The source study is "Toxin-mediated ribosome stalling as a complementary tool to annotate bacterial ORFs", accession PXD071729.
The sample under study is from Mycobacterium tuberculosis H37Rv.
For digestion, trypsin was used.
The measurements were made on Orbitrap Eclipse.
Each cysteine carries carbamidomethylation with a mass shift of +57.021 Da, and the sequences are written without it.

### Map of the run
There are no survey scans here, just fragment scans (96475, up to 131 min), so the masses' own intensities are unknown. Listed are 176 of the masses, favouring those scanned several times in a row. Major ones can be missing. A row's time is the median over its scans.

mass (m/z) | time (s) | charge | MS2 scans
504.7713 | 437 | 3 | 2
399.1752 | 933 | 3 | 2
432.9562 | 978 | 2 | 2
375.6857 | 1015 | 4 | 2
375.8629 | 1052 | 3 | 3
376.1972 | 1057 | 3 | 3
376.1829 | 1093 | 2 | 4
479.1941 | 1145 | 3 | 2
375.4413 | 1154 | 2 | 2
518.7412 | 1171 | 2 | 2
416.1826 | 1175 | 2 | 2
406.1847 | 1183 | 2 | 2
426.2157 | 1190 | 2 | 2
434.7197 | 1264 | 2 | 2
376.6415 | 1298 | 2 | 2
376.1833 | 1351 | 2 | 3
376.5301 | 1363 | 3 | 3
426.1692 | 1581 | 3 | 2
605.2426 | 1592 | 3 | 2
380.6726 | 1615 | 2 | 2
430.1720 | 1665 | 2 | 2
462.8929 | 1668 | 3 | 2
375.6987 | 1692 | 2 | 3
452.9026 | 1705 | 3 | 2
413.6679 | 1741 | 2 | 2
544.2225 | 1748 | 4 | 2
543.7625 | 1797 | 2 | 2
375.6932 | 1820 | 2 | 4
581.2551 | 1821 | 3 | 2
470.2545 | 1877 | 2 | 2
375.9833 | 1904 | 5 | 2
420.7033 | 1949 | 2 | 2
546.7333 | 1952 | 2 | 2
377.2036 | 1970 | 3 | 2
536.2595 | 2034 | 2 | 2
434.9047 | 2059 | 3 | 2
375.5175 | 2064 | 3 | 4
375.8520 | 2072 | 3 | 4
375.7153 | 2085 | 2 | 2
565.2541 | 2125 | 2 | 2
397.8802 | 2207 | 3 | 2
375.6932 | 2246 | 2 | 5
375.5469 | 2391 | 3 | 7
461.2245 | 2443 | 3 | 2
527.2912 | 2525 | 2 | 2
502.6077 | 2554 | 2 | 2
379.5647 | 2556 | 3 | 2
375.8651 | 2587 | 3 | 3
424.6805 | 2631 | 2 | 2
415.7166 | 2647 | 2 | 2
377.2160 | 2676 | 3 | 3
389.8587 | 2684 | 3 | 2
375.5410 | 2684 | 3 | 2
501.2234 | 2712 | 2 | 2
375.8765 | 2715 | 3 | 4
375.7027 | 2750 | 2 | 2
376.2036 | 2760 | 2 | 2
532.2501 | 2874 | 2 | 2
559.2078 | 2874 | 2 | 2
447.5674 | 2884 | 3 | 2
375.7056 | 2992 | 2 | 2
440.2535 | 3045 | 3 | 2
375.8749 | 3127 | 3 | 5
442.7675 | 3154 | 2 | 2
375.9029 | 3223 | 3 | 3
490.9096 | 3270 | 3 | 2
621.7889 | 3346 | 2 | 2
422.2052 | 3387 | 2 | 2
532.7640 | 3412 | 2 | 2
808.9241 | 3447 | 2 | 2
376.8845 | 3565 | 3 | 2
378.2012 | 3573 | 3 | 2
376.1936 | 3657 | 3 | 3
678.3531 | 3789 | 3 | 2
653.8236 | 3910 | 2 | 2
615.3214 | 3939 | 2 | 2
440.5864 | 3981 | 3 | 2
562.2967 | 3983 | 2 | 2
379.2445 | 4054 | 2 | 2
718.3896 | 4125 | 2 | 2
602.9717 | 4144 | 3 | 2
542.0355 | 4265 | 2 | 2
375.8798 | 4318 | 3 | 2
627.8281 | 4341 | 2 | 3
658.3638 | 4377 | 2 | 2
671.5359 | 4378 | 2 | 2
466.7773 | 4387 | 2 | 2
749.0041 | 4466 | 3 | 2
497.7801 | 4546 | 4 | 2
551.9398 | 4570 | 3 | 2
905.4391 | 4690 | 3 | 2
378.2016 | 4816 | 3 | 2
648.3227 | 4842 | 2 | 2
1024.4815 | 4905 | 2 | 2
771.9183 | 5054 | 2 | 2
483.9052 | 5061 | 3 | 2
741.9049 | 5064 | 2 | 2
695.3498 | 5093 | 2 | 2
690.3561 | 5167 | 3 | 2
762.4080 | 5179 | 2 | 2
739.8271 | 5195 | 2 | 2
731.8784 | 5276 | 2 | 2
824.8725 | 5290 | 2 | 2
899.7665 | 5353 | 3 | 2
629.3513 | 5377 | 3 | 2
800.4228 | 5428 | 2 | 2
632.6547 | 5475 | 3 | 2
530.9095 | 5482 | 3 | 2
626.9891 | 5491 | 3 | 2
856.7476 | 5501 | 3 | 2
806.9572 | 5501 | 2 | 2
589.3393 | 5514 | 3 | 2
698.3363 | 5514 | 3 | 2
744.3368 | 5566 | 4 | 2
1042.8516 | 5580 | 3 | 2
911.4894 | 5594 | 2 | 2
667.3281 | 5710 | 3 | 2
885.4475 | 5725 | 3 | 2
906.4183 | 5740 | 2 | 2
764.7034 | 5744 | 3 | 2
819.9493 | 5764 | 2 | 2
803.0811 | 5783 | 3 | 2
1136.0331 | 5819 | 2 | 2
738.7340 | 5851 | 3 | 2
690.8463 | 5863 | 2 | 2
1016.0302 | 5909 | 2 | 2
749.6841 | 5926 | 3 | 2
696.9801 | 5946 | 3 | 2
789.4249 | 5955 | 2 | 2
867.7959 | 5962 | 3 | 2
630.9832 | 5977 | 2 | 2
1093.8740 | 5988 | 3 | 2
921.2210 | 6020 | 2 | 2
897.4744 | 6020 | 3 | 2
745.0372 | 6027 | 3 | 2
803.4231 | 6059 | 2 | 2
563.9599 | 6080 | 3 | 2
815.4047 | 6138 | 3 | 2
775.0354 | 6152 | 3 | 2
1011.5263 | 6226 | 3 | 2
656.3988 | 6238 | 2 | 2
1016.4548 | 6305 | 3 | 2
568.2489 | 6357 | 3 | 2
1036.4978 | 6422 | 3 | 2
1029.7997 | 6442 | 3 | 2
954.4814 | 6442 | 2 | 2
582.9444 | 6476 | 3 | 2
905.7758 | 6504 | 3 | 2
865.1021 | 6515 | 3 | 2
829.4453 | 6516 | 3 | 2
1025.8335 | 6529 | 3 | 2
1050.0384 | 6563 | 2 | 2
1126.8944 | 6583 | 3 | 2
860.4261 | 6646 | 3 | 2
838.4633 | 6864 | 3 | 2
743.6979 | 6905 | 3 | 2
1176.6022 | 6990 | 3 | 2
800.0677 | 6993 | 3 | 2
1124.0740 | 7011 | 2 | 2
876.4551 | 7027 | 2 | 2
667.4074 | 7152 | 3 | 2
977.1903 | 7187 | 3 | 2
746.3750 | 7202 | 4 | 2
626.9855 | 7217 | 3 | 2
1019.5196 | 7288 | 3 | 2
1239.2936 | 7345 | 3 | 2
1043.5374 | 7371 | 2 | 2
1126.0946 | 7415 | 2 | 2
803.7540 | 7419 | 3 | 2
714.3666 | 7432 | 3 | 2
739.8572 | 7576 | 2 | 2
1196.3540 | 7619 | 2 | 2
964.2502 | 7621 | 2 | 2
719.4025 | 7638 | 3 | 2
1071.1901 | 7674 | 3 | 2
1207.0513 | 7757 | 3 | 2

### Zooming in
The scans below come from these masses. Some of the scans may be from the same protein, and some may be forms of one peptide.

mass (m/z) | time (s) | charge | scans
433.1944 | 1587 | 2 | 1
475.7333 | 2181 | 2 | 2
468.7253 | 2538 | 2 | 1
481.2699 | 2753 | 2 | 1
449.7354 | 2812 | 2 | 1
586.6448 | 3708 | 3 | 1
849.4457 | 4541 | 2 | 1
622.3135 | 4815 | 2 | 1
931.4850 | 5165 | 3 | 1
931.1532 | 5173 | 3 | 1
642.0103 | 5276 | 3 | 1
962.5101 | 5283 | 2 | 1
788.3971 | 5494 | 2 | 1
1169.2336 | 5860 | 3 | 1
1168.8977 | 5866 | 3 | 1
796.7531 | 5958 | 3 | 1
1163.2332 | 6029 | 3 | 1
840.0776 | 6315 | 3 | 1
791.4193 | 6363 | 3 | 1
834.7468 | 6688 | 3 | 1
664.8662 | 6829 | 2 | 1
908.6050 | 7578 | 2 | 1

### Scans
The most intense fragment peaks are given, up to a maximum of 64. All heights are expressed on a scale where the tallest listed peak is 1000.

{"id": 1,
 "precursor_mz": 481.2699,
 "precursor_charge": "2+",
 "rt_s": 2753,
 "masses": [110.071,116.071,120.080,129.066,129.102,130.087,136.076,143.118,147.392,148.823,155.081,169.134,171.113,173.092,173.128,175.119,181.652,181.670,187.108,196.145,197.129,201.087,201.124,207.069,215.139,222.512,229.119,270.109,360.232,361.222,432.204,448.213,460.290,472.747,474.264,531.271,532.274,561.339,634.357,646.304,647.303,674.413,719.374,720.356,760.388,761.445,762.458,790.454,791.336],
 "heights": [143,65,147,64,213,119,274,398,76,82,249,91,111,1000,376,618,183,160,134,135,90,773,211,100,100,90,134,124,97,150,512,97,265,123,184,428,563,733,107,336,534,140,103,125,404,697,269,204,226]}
Peptide matches:
  AESLTVVSR (0.99)
Source protein: Probable PhiRv1 phage protein (Rv1577c, O06613)
Labelled peaks: 173.092 [a2], 201.087 [b2], 561.339 [y5], 761.445 [y7], 175.119 [y1], 460.290 [y4], 361.222 [y3], 674.413 [y6], 270.109 [b3-H2O], 472.747 [prec-NH3++]

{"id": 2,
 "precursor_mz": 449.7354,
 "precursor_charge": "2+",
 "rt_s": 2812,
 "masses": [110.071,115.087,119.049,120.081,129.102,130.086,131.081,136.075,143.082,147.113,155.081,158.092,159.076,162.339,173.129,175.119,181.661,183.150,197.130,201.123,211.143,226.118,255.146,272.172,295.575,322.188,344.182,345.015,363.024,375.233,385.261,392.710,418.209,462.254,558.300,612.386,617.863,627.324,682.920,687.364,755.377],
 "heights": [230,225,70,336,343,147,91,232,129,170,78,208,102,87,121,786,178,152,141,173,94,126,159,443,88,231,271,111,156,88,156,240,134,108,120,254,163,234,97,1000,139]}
Peptide matches: no reliable match

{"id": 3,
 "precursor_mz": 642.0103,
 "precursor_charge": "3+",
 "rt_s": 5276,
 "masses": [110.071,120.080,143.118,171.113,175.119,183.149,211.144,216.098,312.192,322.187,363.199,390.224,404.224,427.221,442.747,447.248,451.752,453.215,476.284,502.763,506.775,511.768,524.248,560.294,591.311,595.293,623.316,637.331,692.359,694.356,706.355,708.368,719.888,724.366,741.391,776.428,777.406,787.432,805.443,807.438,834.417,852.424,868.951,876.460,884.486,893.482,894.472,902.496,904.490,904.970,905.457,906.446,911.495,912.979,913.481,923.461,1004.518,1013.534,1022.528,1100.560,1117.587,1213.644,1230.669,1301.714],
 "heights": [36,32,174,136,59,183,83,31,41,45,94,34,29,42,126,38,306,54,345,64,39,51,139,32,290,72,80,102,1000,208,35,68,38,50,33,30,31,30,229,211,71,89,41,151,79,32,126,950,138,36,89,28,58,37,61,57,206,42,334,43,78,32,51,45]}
Peptide matches:
  VASDLHALSQPLTDLSTR (0.99)
Source protein: Heme-binding protein Rv0203 (Rv0203, I6X8R5)
Labelled peaks: 692.359 [y6], 902.496 [y8], 476.284 [y4], 1022.528 [b10], 451.752 [y8++], 591.311 [y5], 805.443 [y7], 807.438 [b8], 694.356 [b7], 1004.518 [b10-H2O], 183.149 [int PL-CO], 143.118 [a2], 876.460 [b9-H2O], 171.113 [b2], 894.472 [b9], 442.747 [y8-H2O++], 363.199 [y3], 211.144 [int PL], 623.316 [b6], 884.486 [y8-H2O], 1117.587 [y10], 502.763 [b10-H2O++], 913.481 [y17++ M+1], 175.119 [y1], 511.768 [b10++], 1230.669 [y11], 322.187 [int LHA], 1301.714 [y12], 1100.560 [y10-NH3], 1013.534 [y9-NH3], 427.221 [int PLTD], 868.951 [y16-NH3++], 312.192 [int PLT], 506.775 [y9-H2O++], 719.888 [y13++], 912.979 [y17++], 110.071 [imm(H)], 560.294 [b11++], 1213.644 [y11-NH3], 216.098 [int SQ], 776.428 [y14++], 787.432 [y7-H2O], 404.224 [b8++]

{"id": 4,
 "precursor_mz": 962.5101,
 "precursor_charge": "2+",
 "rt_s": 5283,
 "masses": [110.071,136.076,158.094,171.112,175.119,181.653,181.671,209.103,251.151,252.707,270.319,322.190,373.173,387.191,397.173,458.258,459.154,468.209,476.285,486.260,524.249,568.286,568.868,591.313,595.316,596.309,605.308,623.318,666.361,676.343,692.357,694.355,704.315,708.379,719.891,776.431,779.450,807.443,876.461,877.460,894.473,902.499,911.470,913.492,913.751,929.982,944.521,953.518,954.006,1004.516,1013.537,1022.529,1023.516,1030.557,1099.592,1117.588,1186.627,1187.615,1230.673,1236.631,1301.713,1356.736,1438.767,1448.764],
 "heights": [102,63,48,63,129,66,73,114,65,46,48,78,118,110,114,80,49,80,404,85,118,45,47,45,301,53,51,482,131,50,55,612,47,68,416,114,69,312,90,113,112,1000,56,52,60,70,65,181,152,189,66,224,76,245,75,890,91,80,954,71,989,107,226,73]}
Same neutral mass as scan 3, in a different charge state and at about the same time. Recurring here: scan 3's y5, y6, y8, y10, y11, y12, y13++ and y14++.
Peptide matches:
  VASDLHALSQPLTDLSTR (0.99)
Source protein: Heme-binding protein Rv0203 (Rv0203, I6X8R5)
Labelled peaks: 902.499 [y8], 1301.713 [y12], 1230.673 [y11], 1117.588 [y10], 694.355 [b7], 623.318 [b6], 719.891 [y13++], 476.285 [y4], 807.443 [b8], 1030.557 [y9], 1438.767 [y13], 1022.529 [b10], 1004.516 [b10-H2O], 953.518 [prec-H2O++], 954.006 [prec-NH3++], 666.361 [a7], 175.119 [y1], 373.173 [b4], 209.103 [int HA], 776.431 [y14++], 877.460 [y16++], 894.473 [b9], 387.191 [int ASDL], 110.071 [imm(H)], 876.461 [b9-H2O], 486.260 [b5], 322.190 [int LHA], 779.450 [a8], 1013.537 [y9-NH3], 251.151 [int LH], 171.112 [b2], 692.357 [y6], 605.308 [b6-H2O], 676.343 [b7-H2O], 158.094 [y1-NH3], 591.313 [y5]

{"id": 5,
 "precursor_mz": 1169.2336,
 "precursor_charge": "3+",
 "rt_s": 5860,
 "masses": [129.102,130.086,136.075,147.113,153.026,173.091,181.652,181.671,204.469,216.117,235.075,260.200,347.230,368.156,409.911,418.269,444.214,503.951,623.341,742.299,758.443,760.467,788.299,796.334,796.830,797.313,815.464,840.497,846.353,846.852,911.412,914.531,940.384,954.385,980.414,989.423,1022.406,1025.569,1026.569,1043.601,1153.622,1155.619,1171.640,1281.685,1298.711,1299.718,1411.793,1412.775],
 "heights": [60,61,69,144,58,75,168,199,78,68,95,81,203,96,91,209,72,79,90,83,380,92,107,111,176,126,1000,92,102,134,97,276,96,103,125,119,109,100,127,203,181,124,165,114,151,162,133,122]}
Peptide matches:
  SM(+15.99)GDYLDSHPETNQVMTAVLQQQVGPGSVASLK as its M+2 isotope (0.85)
  something else (0.15)
Source protein: Heme-binding protein Rv0203 (Rv0203, I6X8R5)
Labelled peaks: 815.464 [y9], 758.443 [y8], 914.531 [y10], 418.269 [y4], 347.230 [y3], 1153.622 [y12-NH3], 796.830 [b14++ M+1], 1299.718 [y13 M+1], 1298.711 [y13], 147.113 [y1], 1411.793 [y14], 1026.569 [y11-NH3 M+1], 1281.685 [y13-NH3], 796.334 [b14++], 1022.406 [b9], 1025.569 [y11-NH3], 235.075 [b2], 260.200 [y2], 173.091 [int TA], 136.075 [imm(Y)], 130.086 [y1-NH3], 129.102 [y1-H2O]

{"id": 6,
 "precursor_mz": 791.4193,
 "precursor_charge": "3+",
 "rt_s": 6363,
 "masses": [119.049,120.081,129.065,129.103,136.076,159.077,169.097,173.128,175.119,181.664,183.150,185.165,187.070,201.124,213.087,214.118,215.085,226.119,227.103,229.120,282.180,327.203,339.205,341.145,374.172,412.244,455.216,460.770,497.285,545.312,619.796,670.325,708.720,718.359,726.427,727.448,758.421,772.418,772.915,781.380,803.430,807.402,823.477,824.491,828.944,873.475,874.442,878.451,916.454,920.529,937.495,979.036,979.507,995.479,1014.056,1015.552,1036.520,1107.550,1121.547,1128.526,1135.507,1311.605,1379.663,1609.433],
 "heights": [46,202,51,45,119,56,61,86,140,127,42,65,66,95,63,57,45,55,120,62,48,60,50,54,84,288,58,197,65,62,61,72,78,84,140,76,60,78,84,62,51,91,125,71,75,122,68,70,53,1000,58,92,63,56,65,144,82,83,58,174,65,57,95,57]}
Peptide matches:
  AAALAFEQAYAMTLPPPVVAANR (0.90)
Source protein: Transporter PPE51 (PPE51, P9WHY3)
Labelled peaks: 920.529 [y9], 412.244 [y8++], 120.081 [imm(F)], 460.770 [y9++], 175.119 [y1], 726.427 [y7], 823.477 [y8], 136.076 [imm(Y)], 1107.550 [b11], 1036.520 [b10], 979.507 [y18-NH3++], 545.312 [b6], 327.203 [b4], 214.118 [b3]

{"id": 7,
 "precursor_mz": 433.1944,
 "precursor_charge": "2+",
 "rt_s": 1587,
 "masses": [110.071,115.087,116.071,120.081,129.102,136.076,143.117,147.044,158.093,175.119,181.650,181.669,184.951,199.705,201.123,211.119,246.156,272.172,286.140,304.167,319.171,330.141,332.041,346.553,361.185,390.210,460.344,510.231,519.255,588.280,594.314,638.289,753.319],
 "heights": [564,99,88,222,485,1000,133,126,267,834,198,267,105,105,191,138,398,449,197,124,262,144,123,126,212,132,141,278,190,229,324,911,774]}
Peptide matches: not identified

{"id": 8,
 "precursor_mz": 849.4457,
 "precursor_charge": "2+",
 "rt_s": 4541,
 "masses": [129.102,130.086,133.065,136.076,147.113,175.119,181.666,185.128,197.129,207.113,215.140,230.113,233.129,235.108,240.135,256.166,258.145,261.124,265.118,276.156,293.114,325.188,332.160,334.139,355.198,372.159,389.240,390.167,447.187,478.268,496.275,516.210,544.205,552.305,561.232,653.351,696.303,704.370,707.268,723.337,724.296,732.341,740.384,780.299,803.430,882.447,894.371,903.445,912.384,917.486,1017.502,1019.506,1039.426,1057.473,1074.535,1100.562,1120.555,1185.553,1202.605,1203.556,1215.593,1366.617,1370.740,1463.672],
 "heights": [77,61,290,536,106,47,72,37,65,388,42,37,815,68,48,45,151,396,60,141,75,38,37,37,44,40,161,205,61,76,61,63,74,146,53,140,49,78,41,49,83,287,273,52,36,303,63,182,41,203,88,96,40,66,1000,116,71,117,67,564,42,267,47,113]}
Peptide matches: unknown
A peptide near this m/z would explain some peaks: AYPYEGNYSTYLEK, charge 2, m/z 849.39; its peaks: 147.113 [y1], 235.108 [b2], 276.156 [y2], 332.160 [b3], 389.240 [y3], 552.305 [y4], 653.351 [y5], 740.384 [y6], 903.445 [y7], 1203.556 [y10], 1366.617 [y11], 1463.672 [y12]

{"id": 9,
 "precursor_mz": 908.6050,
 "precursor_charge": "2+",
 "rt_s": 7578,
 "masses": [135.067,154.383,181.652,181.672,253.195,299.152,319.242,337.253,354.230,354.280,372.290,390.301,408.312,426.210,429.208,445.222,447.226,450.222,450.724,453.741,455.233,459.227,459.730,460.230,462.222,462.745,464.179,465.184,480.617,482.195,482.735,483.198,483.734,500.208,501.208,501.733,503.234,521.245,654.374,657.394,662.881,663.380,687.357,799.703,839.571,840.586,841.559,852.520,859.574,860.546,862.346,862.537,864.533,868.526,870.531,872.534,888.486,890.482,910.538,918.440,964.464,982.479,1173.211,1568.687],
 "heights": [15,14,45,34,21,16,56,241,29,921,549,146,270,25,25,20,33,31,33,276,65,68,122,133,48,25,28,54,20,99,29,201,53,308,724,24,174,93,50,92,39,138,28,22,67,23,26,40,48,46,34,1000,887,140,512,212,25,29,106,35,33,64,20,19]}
Peptide matches: unassigned

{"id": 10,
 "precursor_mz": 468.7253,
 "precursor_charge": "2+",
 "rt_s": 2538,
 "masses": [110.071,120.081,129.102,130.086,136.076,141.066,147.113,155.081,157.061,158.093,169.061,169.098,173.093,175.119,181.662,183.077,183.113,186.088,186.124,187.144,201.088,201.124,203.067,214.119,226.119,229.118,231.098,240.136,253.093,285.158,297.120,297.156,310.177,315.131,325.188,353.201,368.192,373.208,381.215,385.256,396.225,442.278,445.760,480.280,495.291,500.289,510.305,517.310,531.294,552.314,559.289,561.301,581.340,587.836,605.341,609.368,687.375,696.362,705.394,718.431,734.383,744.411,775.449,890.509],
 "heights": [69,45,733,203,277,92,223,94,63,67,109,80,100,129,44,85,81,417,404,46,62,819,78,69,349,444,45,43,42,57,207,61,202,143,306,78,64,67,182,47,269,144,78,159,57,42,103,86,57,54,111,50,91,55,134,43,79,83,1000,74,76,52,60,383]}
Peptide matches:
  SDEYGPIR (0.90)
Source protein: Putative cytochrome P450 132 (cyp132, P9WPN3)
Labelled peaks: 136.076 [imm(Y)], 442.278 [y4], 605.341 [y5], 175.119 [y1], 203.067 [b2], 734.383 [y6], 158.093 [y1-NH3], 385.256 [y3]

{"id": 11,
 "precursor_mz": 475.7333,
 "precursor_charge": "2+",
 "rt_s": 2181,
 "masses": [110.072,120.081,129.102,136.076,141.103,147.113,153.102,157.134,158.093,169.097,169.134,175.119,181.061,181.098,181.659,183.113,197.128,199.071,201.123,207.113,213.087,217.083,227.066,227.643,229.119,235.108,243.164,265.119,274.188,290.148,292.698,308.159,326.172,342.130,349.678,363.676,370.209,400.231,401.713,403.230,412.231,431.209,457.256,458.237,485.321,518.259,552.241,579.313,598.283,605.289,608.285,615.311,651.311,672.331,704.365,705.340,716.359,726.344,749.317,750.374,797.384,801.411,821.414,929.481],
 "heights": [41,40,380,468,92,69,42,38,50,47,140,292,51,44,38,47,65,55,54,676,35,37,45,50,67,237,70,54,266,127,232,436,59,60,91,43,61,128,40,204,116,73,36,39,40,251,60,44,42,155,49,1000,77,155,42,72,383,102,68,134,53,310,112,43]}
Peptide matches:
  AYTPDEVR (0.99)
Source protein: Uncharacterized protein (A4S10_01192, A0A0E8WJJ8)
Labelled peaks: 615.311 [y5], 207.113 [a2], 136.076 [imm(Y)], 308.159 [y5++], 716.359 [y6], 175.119 [y1], 274.188 [y2], 518.259 [y4], 235.108 [b2], 403.230 [y3], 349.678 [y6-H2O++], 431.209 [y7-H2O++], 229.119 [int EV], 342.130 [int PDE], 265.119 [int YT], 201.123 [int EV-CO], 158.093 [y1-NH3], 598.283 [y5-NH3], 213.087 [int PD]

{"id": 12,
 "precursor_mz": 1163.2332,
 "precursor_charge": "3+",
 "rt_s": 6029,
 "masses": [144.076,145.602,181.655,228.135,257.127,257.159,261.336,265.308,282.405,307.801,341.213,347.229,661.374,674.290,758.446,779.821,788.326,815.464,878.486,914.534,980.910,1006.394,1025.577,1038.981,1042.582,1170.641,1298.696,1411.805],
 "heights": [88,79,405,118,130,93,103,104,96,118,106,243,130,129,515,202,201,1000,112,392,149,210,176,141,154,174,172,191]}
Peptide matches:
  SMGDYLDSHPETNQVMTAVLQQQVGPGSVASLK (0.90)
Source protein: Heme-binding protein Rv0203 (Rv0203, I6X8R5)
Labelled peaks: 815.464 [y9], 758.446 [y8], 914.534 [y10], 347.229 [y3], 1006.394 [b9], 779.821 [b14-NH3++], 788.326 [b14++], 1411.805 [y14], 1025.577 [y11-NH3], 1170.641 [y12], 1298.696 [y13], 1042.582 [y11], 980.910 [b18-NH3++], 257.127 [int QQ], 228.135 [int QV]

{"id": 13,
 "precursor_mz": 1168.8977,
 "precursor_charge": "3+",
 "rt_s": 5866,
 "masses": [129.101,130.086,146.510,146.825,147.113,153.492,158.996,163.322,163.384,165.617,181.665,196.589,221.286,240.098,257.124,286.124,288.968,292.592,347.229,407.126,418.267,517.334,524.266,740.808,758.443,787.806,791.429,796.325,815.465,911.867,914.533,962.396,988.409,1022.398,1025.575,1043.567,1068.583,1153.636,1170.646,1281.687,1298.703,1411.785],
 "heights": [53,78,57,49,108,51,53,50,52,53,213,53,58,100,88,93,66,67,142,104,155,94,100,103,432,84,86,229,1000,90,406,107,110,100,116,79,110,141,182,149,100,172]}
Peptide matches:
  SM(+15.99)GDYLDSHPETNQVMTAVLQQQVGPGSVASLK as its M+1 isotope (0.85)
  something else (0.15)
Source protein: Heme-binding protein Rv0203 (Rv0203, I6X8R5)
Labelled peaks: 815.465 [y9], 758.443 [y8], 914.533 [y10], 796.325 [b14++], 1170.646 [y12], 1411.785 [y14], 418.267 [y4], 1281.687 [y13-NH3], 347.229 [y3], 1153.636 [y12-NH3], 1025.575 [y11-NH3], 988.409 [b18-H2O++], 147.113 [y1], 407.126 [b4], 1298.703 [y13], 1022.398 [b9], 517.334 [y5], 257.124 [int QQ], 787.806 [b14-NH3++], 130.086 [y1-NH3]

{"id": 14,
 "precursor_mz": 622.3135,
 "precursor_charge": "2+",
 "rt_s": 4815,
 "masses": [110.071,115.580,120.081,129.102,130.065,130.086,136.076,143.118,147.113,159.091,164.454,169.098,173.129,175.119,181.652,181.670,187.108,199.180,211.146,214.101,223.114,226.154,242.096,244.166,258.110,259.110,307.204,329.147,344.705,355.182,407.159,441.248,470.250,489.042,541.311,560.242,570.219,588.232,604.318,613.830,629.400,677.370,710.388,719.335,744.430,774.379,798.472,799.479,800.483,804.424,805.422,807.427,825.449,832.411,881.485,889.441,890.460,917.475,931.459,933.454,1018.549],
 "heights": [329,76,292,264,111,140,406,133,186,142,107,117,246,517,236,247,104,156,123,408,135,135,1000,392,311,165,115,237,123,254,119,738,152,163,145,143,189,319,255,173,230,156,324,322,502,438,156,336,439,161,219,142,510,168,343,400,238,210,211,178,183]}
Peptide matches: none found

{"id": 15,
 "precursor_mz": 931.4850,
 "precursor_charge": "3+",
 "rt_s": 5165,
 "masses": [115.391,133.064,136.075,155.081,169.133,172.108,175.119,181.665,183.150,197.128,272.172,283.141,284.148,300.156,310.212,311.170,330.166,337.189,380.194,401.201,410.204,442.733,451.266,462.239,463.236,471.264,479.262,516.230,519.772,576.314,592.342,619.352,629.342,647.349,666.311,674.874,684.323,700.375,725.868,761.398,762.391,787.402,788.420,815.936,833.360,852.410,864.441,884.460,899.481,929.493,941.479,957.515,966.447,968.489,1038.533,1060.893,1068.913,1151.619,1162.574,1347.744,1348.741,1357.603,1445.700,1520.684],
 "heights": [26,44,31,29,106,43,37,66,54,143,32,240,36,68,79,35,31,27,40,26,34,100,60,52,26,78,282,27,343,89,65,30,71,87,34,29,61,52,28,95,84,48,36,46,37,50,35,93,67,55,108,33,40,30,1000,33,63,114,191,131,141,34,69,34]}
Peptide matches:
  DALTDPAPAGGPVPGQPVLPGPSASAPAGAR as its M+1 isotope (0.80)
  DALTDPAPAGGPVPGQ(+0.98)PVLPGPSASAPAGAR (0.15)
Deamidation and a 13C precursor both add about 1 Da.
Source protein: Probable conserved proline, glycine, valine-rich secreted protein (Rv1435c, O06823)
Labelled peaks under the best match: 1038.533 [y12], 519.772 [y12++], 479.262 [int PVPGQ], 283.141 [int PGQ], 1162.574 [b13], 197.128 [int PV], 1348.741 [y15 M+1], 1347.744 [y15], 1151.619 [y13], 941.479 [y11], 169.133 [int PV-CO], 442.733 [y10++], 884.460 [y10], 576.314 [y13++], 310.212 [int PVL], 471.264 [y5], 629.342 [y7], 300.156 [b3], 592.342 [int PGQPVL], 684.323 [b7], 462.239 [y11-H2O++], 700.375 [y8], 852.410 [b9], 787.402 [y9], 380.194 [int PGQP], 966.447 [b11], 175.119 [y1], 311.170 [int GGPV], 410.204 [int PGPSA], 666.311 [b7-H2O], 330.166 [int LTD], 155.081 [int GP], 337.189 [int PAPA], 516.230 [b5], 401.201 [b4]

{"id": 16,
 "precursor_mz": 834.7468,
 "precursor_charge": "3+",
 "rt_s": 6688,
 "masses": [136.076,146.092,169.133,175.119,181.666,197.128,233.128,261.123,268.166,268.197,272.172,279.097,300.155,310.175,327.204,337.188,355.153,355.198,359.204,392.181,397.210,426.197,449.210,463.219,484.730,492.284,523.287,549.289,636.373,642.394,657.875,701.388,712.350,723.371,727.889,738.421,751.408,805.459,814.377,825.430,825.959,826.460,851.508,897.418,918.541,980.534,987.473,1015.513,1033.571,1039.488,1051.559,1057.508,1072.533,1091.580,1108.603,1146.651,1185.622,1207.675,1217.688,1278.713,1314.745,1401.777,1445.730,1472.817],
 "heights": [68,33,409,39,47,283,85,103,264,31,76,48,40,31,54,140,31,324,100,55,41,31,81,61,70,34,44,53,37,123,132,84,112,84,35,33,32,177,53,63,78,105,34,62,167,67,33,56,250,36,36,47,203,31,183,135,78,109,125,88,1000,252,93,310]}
Peptide matches:
  GPAAESMAVTAAPYIGW(+3.99)LYTTAEK (0.40)
  something else (0.60)
Source protein: Transporter PPE51 (PPE51, P9WHY3), if the peptide is right
Labelled peaks: 1072.533 [y9], 712.350 [y6], 1445.730 [y12], 723.371 [y12++], 1185.622 [y10], 136.076 [imm(Y)], 825.430 [y7], 897.418 [b10-H2O], 1015.513 [y8], 549.289 [y5], 814.377 [b9], 1057.508 [b12], 1039.488 [b12-H2O], 426.197 [b5]

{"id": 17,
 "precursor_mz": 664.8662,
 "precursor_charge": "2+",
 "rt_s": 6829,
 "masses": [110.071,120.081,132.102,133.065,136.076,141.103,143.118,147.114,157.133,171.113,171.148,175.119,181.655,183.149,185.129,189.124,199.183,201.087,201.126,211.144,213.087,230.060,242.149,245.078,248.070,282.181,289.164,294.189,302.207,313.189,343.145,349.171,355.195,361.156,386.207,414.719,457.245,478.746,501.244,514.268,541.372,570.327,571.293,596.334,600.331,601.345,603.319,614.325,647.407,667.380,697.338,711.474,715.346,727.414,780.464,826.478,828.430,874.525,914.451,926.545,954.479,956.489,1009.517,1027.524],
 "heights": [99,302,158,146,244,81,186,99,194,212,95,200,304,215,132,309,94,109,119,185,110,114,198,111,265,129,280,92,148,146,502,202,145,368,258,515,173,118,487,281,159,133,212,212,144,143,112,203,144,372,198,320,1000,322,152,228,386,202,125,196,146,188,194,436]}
Peptide matches:
  CSLPISGLQAIGL (0.99)
Source protein: Heme-binding protein Rv0203 (Rv0203, I6X8R5)
Labelled peaks: 715.346 [b7], 343.145 [b3-H2O], 1027.524 [b10], 828.430 [b8], 361.156 [b3], 189.124 [y2], 248.070 [b2], 386.207 [int SGLQ], 571.293 [b5], 171.113 [y2-H2O], 242.149 [int AIG], 697.338 [b7-H2O], 1009.517 [b10-H2O], 956.489 [b9], 132.102 [y1], 302.207 [y3], 313.189 [int LQA], 230.060 [b2-H2O]

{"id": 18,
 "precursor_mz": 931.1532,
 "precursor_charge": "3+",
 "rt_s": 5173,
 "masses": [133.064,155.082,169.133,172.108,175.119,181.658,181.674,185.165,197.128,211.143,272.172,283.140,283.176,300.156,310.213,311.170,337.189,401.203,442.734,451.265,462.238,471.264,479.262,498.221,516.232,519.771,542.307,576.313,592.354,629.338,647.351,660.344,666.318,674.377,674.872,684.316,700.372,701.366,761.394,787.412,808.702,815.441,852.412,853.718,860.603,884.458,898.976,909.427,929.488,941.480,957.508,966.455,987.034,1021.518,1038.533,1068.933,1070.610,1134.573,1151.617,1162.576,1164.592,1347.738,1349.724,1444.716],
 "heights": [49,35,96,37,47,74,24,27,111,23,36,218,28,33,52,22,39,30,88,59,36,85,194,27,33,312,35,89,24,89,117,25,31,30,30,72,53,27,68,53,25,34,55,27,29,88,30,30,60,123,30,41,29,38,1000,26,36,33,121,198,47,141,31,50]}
Peptide matches:
  DALTDPAPAGGPVPGQPVLPGPSASAPAGAR (0.99)
Source protein: Probable conserved proline, glycine, valine-rich secreted protein (Rv1435c, O06823)
Labelled peaks: 1038.533 [y12], 519.771 [y12++], 283.140 [int PGQ], 1162.576 [b13], 479.262 [int PVPGQ], 1347.738 [y15], 941.480 [y11], 1151.617 [y13], 197.128 [int PV], 169.133 [int PV-CO], 576.313 [y13++], 629.338 [y7], 442.734 [y10++], 884.458 [y10], 471.264 [y5], 684.316 [b7], 852.412 [b9], 700.372 [y8], 787.412 [y9], 310.213 [int PVL], 1444.716 [b16], 175.119 [y1], 966.455 [b11], 337.189 [int PAPA], 1021.518 [y12-NH3], 462.238 [y11-H2O++], 155.082 [int GP], 542.307 [y6], 815.441 [y18++], 516.232 [b5], 300.156 [b3], 666.318 [b7-H2O], 401.203 [b4], 909.427 [b10], 674.377 [y15++], 498.221 [b5-H2O], 211.143 [int LP], 311.170 [int GGPV]

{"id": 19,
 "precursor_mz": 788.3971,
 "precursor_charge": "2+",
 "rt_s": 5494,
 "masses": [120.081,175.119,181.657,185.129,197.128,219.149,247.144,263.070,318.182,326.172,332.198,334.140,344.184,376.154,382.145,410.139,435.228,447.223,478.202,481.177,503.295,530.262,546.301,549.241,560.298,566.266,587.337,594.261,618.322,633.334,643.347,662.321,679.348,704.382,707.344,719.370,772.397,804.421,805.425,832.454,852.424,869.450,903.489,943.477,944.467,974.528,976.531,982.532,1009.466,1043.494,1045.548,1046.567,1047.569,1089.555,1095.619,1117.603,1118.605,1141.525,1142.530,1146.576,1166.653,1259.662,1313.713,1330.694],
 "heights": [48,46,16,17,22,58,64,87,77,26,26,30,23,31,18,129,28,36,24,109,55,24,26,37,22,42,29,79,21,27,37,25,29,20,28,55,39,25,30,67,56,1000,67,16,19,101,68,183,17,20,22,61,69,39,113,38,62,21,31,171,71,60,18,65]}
Peptide matches:
  M(+15.99)DFALLPPEVNSAR (0.99)
Source protein: Transporter PPE51 (PPE51, P9WHY3)
Labelled peaks: 869.450 [y8], 982.532 [y9], 410.139 [b3], 1095.619 [y10], 481.177 [b4], 263.070 [b2], 594.261 [b5], 1166.653 [y11], 852.424 [y8-NH3], 120.081 [imm(F)], 175.119 [y1], 566.266 [a5], 772.397 [y7], 643.347 [b6-CH4SO], 447.223 [int DFAL], 334.140 [int DFA], 679.348 [a6], 435.228 [y8++], 707.344 [b6], 326.172 [int PEV], 332.198 [int FAL], 546.301 [y5], 530.262 [b5-CH4SO], 1313.713 [y12], 382.145 [a3], 185.129 [int AL]
Likely co-fragmented peptide: FVALGDAALTDGALSR, charge 2, m/z 788.92; its peaks: 247.144 [b2], 318.182 [b3], 503.295 [y5], 618.322 [y6], 719.370 [y7], 832.454 [y8], 903.489 [y9], 974.528 [y10], 1089.555 [y11], 1146.576 [y12], 1259.662 [y13], 1330.694 [y14]

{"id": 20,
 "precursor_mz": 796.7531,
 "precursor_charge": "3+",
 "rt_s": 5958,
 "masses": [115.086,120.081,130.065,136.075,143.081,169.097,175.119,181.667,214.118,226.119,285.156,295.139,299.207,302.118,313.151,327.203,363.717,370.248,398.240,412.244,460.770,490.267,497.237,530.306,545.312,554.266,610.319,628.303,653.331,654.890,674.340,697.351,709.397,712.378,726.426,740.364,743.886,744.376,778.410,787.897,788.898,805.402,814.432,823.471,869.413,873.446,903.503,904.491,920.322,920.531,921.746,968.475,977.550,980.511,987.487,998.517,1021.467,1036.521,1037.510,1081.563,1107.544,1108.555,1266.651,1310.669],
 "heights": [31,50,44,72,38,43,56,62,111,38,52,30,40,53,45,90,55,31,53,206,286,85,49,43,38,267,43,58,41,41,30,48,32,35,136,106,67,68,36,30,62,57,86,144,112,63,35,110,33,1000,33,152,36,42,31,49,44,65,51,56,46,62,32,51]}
Compared with scan 6, this peptide measures about 16.00 Da heavier. Recurring here: that scan's b6, b11, y1, y7, y8, y8++, y9 and y9++.
Peptide matches:
  AAALAFEQAYAM(+15.99)TLPPPVVAANR (0.99)
Source protein: Transporter PPE51 (PPE51, P9WHY3)
Labelled peaks: 920.531 [y9], 460.770 [y9++], 412.244 [y8++], 823.471 [y8], 726.426 [y7], 214.118 [b3], 327.203 [b4], 136.075 [imm(Y)], 873.446 [b9], 1108.555 [b11 M+1], 175.119 [y1], 363.717 [y7++], 398.240 [b5], 120.081 [imm(F)], 1107.544 [b11], 530.306 [y5], 299.207 [a4], 143.081 [b2], 545.312 [b6], 903.503 [y9-NH3], 709.397 [y7-NH3], 115.086 [a2], 987.487 [y18-NH3++], 370.248 [a5]
Likely co-fragmented peptide: LGGLETGSVPSPSQIVESVPM(+15.99)YK, charge 3, m/z 797.74; its peaks: 554.266 [y4], 653.331 [y5], 740.364 [y6], 814.432 [b9], 869.413 [y7], 968.475 [y8], 998.517 [b11], 1081.563 [y9], 1310.669 [b14]

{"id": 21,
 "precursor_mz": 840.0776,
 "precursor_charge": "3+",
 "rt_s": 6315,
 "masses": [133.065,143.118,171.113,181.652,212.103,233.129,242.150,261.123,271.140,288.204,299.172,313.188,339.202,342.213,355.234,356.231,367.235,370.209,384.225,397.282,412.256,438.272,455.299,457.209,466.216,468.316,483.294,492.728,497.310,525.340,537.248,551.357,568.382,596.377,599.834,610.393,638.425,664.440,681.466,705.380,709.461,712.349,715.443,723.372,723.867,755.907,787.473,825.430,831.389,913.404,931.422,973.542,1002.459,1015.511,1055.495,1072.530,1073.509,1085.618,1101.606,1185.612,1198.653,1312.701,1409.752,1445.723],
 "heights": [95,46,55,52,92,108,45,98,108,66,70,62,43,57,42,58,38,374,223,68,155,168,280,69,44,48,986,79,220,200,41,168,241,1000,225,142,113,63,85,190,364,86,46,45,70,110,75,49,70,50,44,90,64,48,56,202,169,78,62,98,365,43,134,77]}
Peptide matches:
  GPAAESM(+15.99)AVTAAPYIGW(+3.99)LYTTAEK (0.40)
  something else (0.60)
Source protein: Transporter PPE51 (PPE51, P9WHY3), if the peptide is right
Labelled peaks: 1072.530 [y9], 1073.509 [b12], 1185.612 [y10], 712.349 [y6], 1445.723 [y12], 1002.459 [b11], 1055.495 [b12-H2O], 913.404 [b10-H2O], 825.430 [y7], 1015.511 [y8], 723.372 [y12++], 931.422 [b10]

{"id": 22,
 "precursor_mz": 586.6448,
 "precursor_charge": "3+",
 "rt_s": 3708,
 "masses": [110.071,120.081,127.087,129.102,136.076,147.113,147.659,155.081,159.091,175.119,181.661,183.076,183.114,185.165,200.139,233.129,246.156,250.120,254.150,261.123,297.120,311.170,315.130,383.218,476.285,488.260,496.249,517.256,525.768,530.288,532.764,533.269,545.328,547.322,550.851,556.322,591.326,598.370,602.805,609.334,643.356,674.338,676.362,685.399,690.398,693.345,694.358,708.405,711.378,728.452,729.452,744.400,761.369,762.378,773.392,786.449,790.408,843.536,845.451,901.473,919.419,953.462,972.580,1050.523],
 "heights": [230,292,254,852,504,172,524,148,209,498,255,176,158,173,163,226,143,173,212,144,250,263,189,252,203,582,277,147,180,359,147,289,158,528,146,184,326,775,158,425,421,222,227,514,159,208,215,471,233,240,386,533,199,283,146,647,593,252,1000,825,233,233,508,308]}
Peptide matches:
  TVHGTIVPYNEATTVR (0.99)
Source protein: Probable PhiRv1 phage protein (Rv1577c, O06613)
Labelled peaks: 790.408 [y7], 547.322 [y5], 136.076 [imm(Y)], 175.119 [y1], 708.405 [b7], 609.334 [b6], 530.288 [y5-NH3], 591.326 [b6-H2O], 1050.523 [y9], 533.269 [b10-NH3++], 496.249 [b5], 297.120 [int NEA-H2O], 953.462 [y8], 110.071 [imm(H)], 676.362 [y6], 476.285 [y4], 315.130 [int NEA], 525.768 [y9++], 690.398 [b7-H2O], 183.114 [b2-H2O], 517.256 [y9-NH3++], 773.392 [y7-NH3]

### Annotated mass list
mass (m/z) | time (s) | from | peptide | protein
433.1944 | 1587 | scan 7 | no label | -
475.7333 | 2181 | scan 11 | AYTPDEVR | Uncharacterized protein (A0A0E8WJJ8)
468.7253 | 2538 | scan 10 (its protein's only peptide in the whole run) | SDEYGPIR | cyp132 (rests on one peptide)
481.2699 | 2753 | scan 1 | AESLTVVSR | Probable PhiRv1 phage protein (O06613)
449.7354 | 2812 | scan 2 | no label | -
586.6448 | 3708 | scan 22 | TVHGTIVPYNEATTVR | Probable PhiRv1 phage protein (O06613)
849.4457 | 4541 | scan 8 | no label | -
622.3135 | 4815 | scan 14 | no label | -
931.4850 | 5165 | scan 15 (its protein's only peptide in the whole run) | DALTDPAPAGGPVPGQPVLPGPSASAPAGAR as its M+1 isotope (uncertain) | Probable conserved proline, glycine, valine-rich secreted protein (O06823) (rests on one peptide)
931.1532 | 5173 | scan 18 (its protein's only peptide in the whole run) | DALTDPAPAGGPVPGQPVLPGPSASAPAGAR | Probable conserved proline, glycine, valine-rich secreted protein (O06823) (rests on one peptide)
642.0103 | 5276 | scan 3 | VASDLHALSQPLTDLSTR | Rv0203
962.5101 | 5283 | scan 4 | VASDLHALSQPLTDLSTR | Rv0203
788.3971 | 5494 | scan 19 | M(+15.99)DFALLPPEVNSAR | PPE51
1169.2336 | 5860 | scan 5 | SM(+15.99)GDYLDSHPETNQVMTAVLQQQVGPGSVASLK as its M+2 isotope | Rv0203
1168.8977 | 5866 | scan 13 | SM(+15.99)GDYLDSHPETNQVMTAVLQQQVGPGSVASLK as its M+1 isotope | Rv0203
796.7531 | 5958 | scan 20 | AAALAFEQAYAM(+15.99)TLPPPVVAANR | PPE51
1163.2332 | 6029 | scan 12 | SMGDYLDSHPETNQVMTAVLQQQVGPGSVASLK | Rv0203
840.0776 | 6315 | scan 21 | GPAAESM(+15.99)AVTAAPYIGW(+3.99)LYTTAEK (only a guess) | PPE51, if the peptide is right
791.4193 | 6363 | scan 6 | AAALAFEQAYAMTLPPPVVAANR | PPE51
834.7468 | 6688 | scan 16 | GPAAESMAVTAAPYIGW(+3.99)LYTTAEK (only a guess) | PPE51, if the peptide is right
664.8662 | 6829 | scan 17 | CSLPISGLQAIGL | Rv0203
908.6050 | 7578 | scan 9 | no label | -

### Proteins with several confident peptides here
- Scans 1 and 22: 2 peptides of Probable PhiRv1 phage protein (Rv1577c, O06613). These scans cover residues 11-26 and 150-158 of its 170 residues.
- Scans 3, 4, 5, 12, 13 and 17: 3 peptides of Heme-binding protein Rv0203 (Rv0203, I6X8R5). These scans cover residues 56-88 and 97-127 of its 136 residues.
- Scans 6, 19 and 20: 2 peptides of Transporter PPE51 (PPE51, P9WHY3). These scans cover residues 1-14 and 92-114 of its 380 residues. Scans 16 and 21 may belong here too.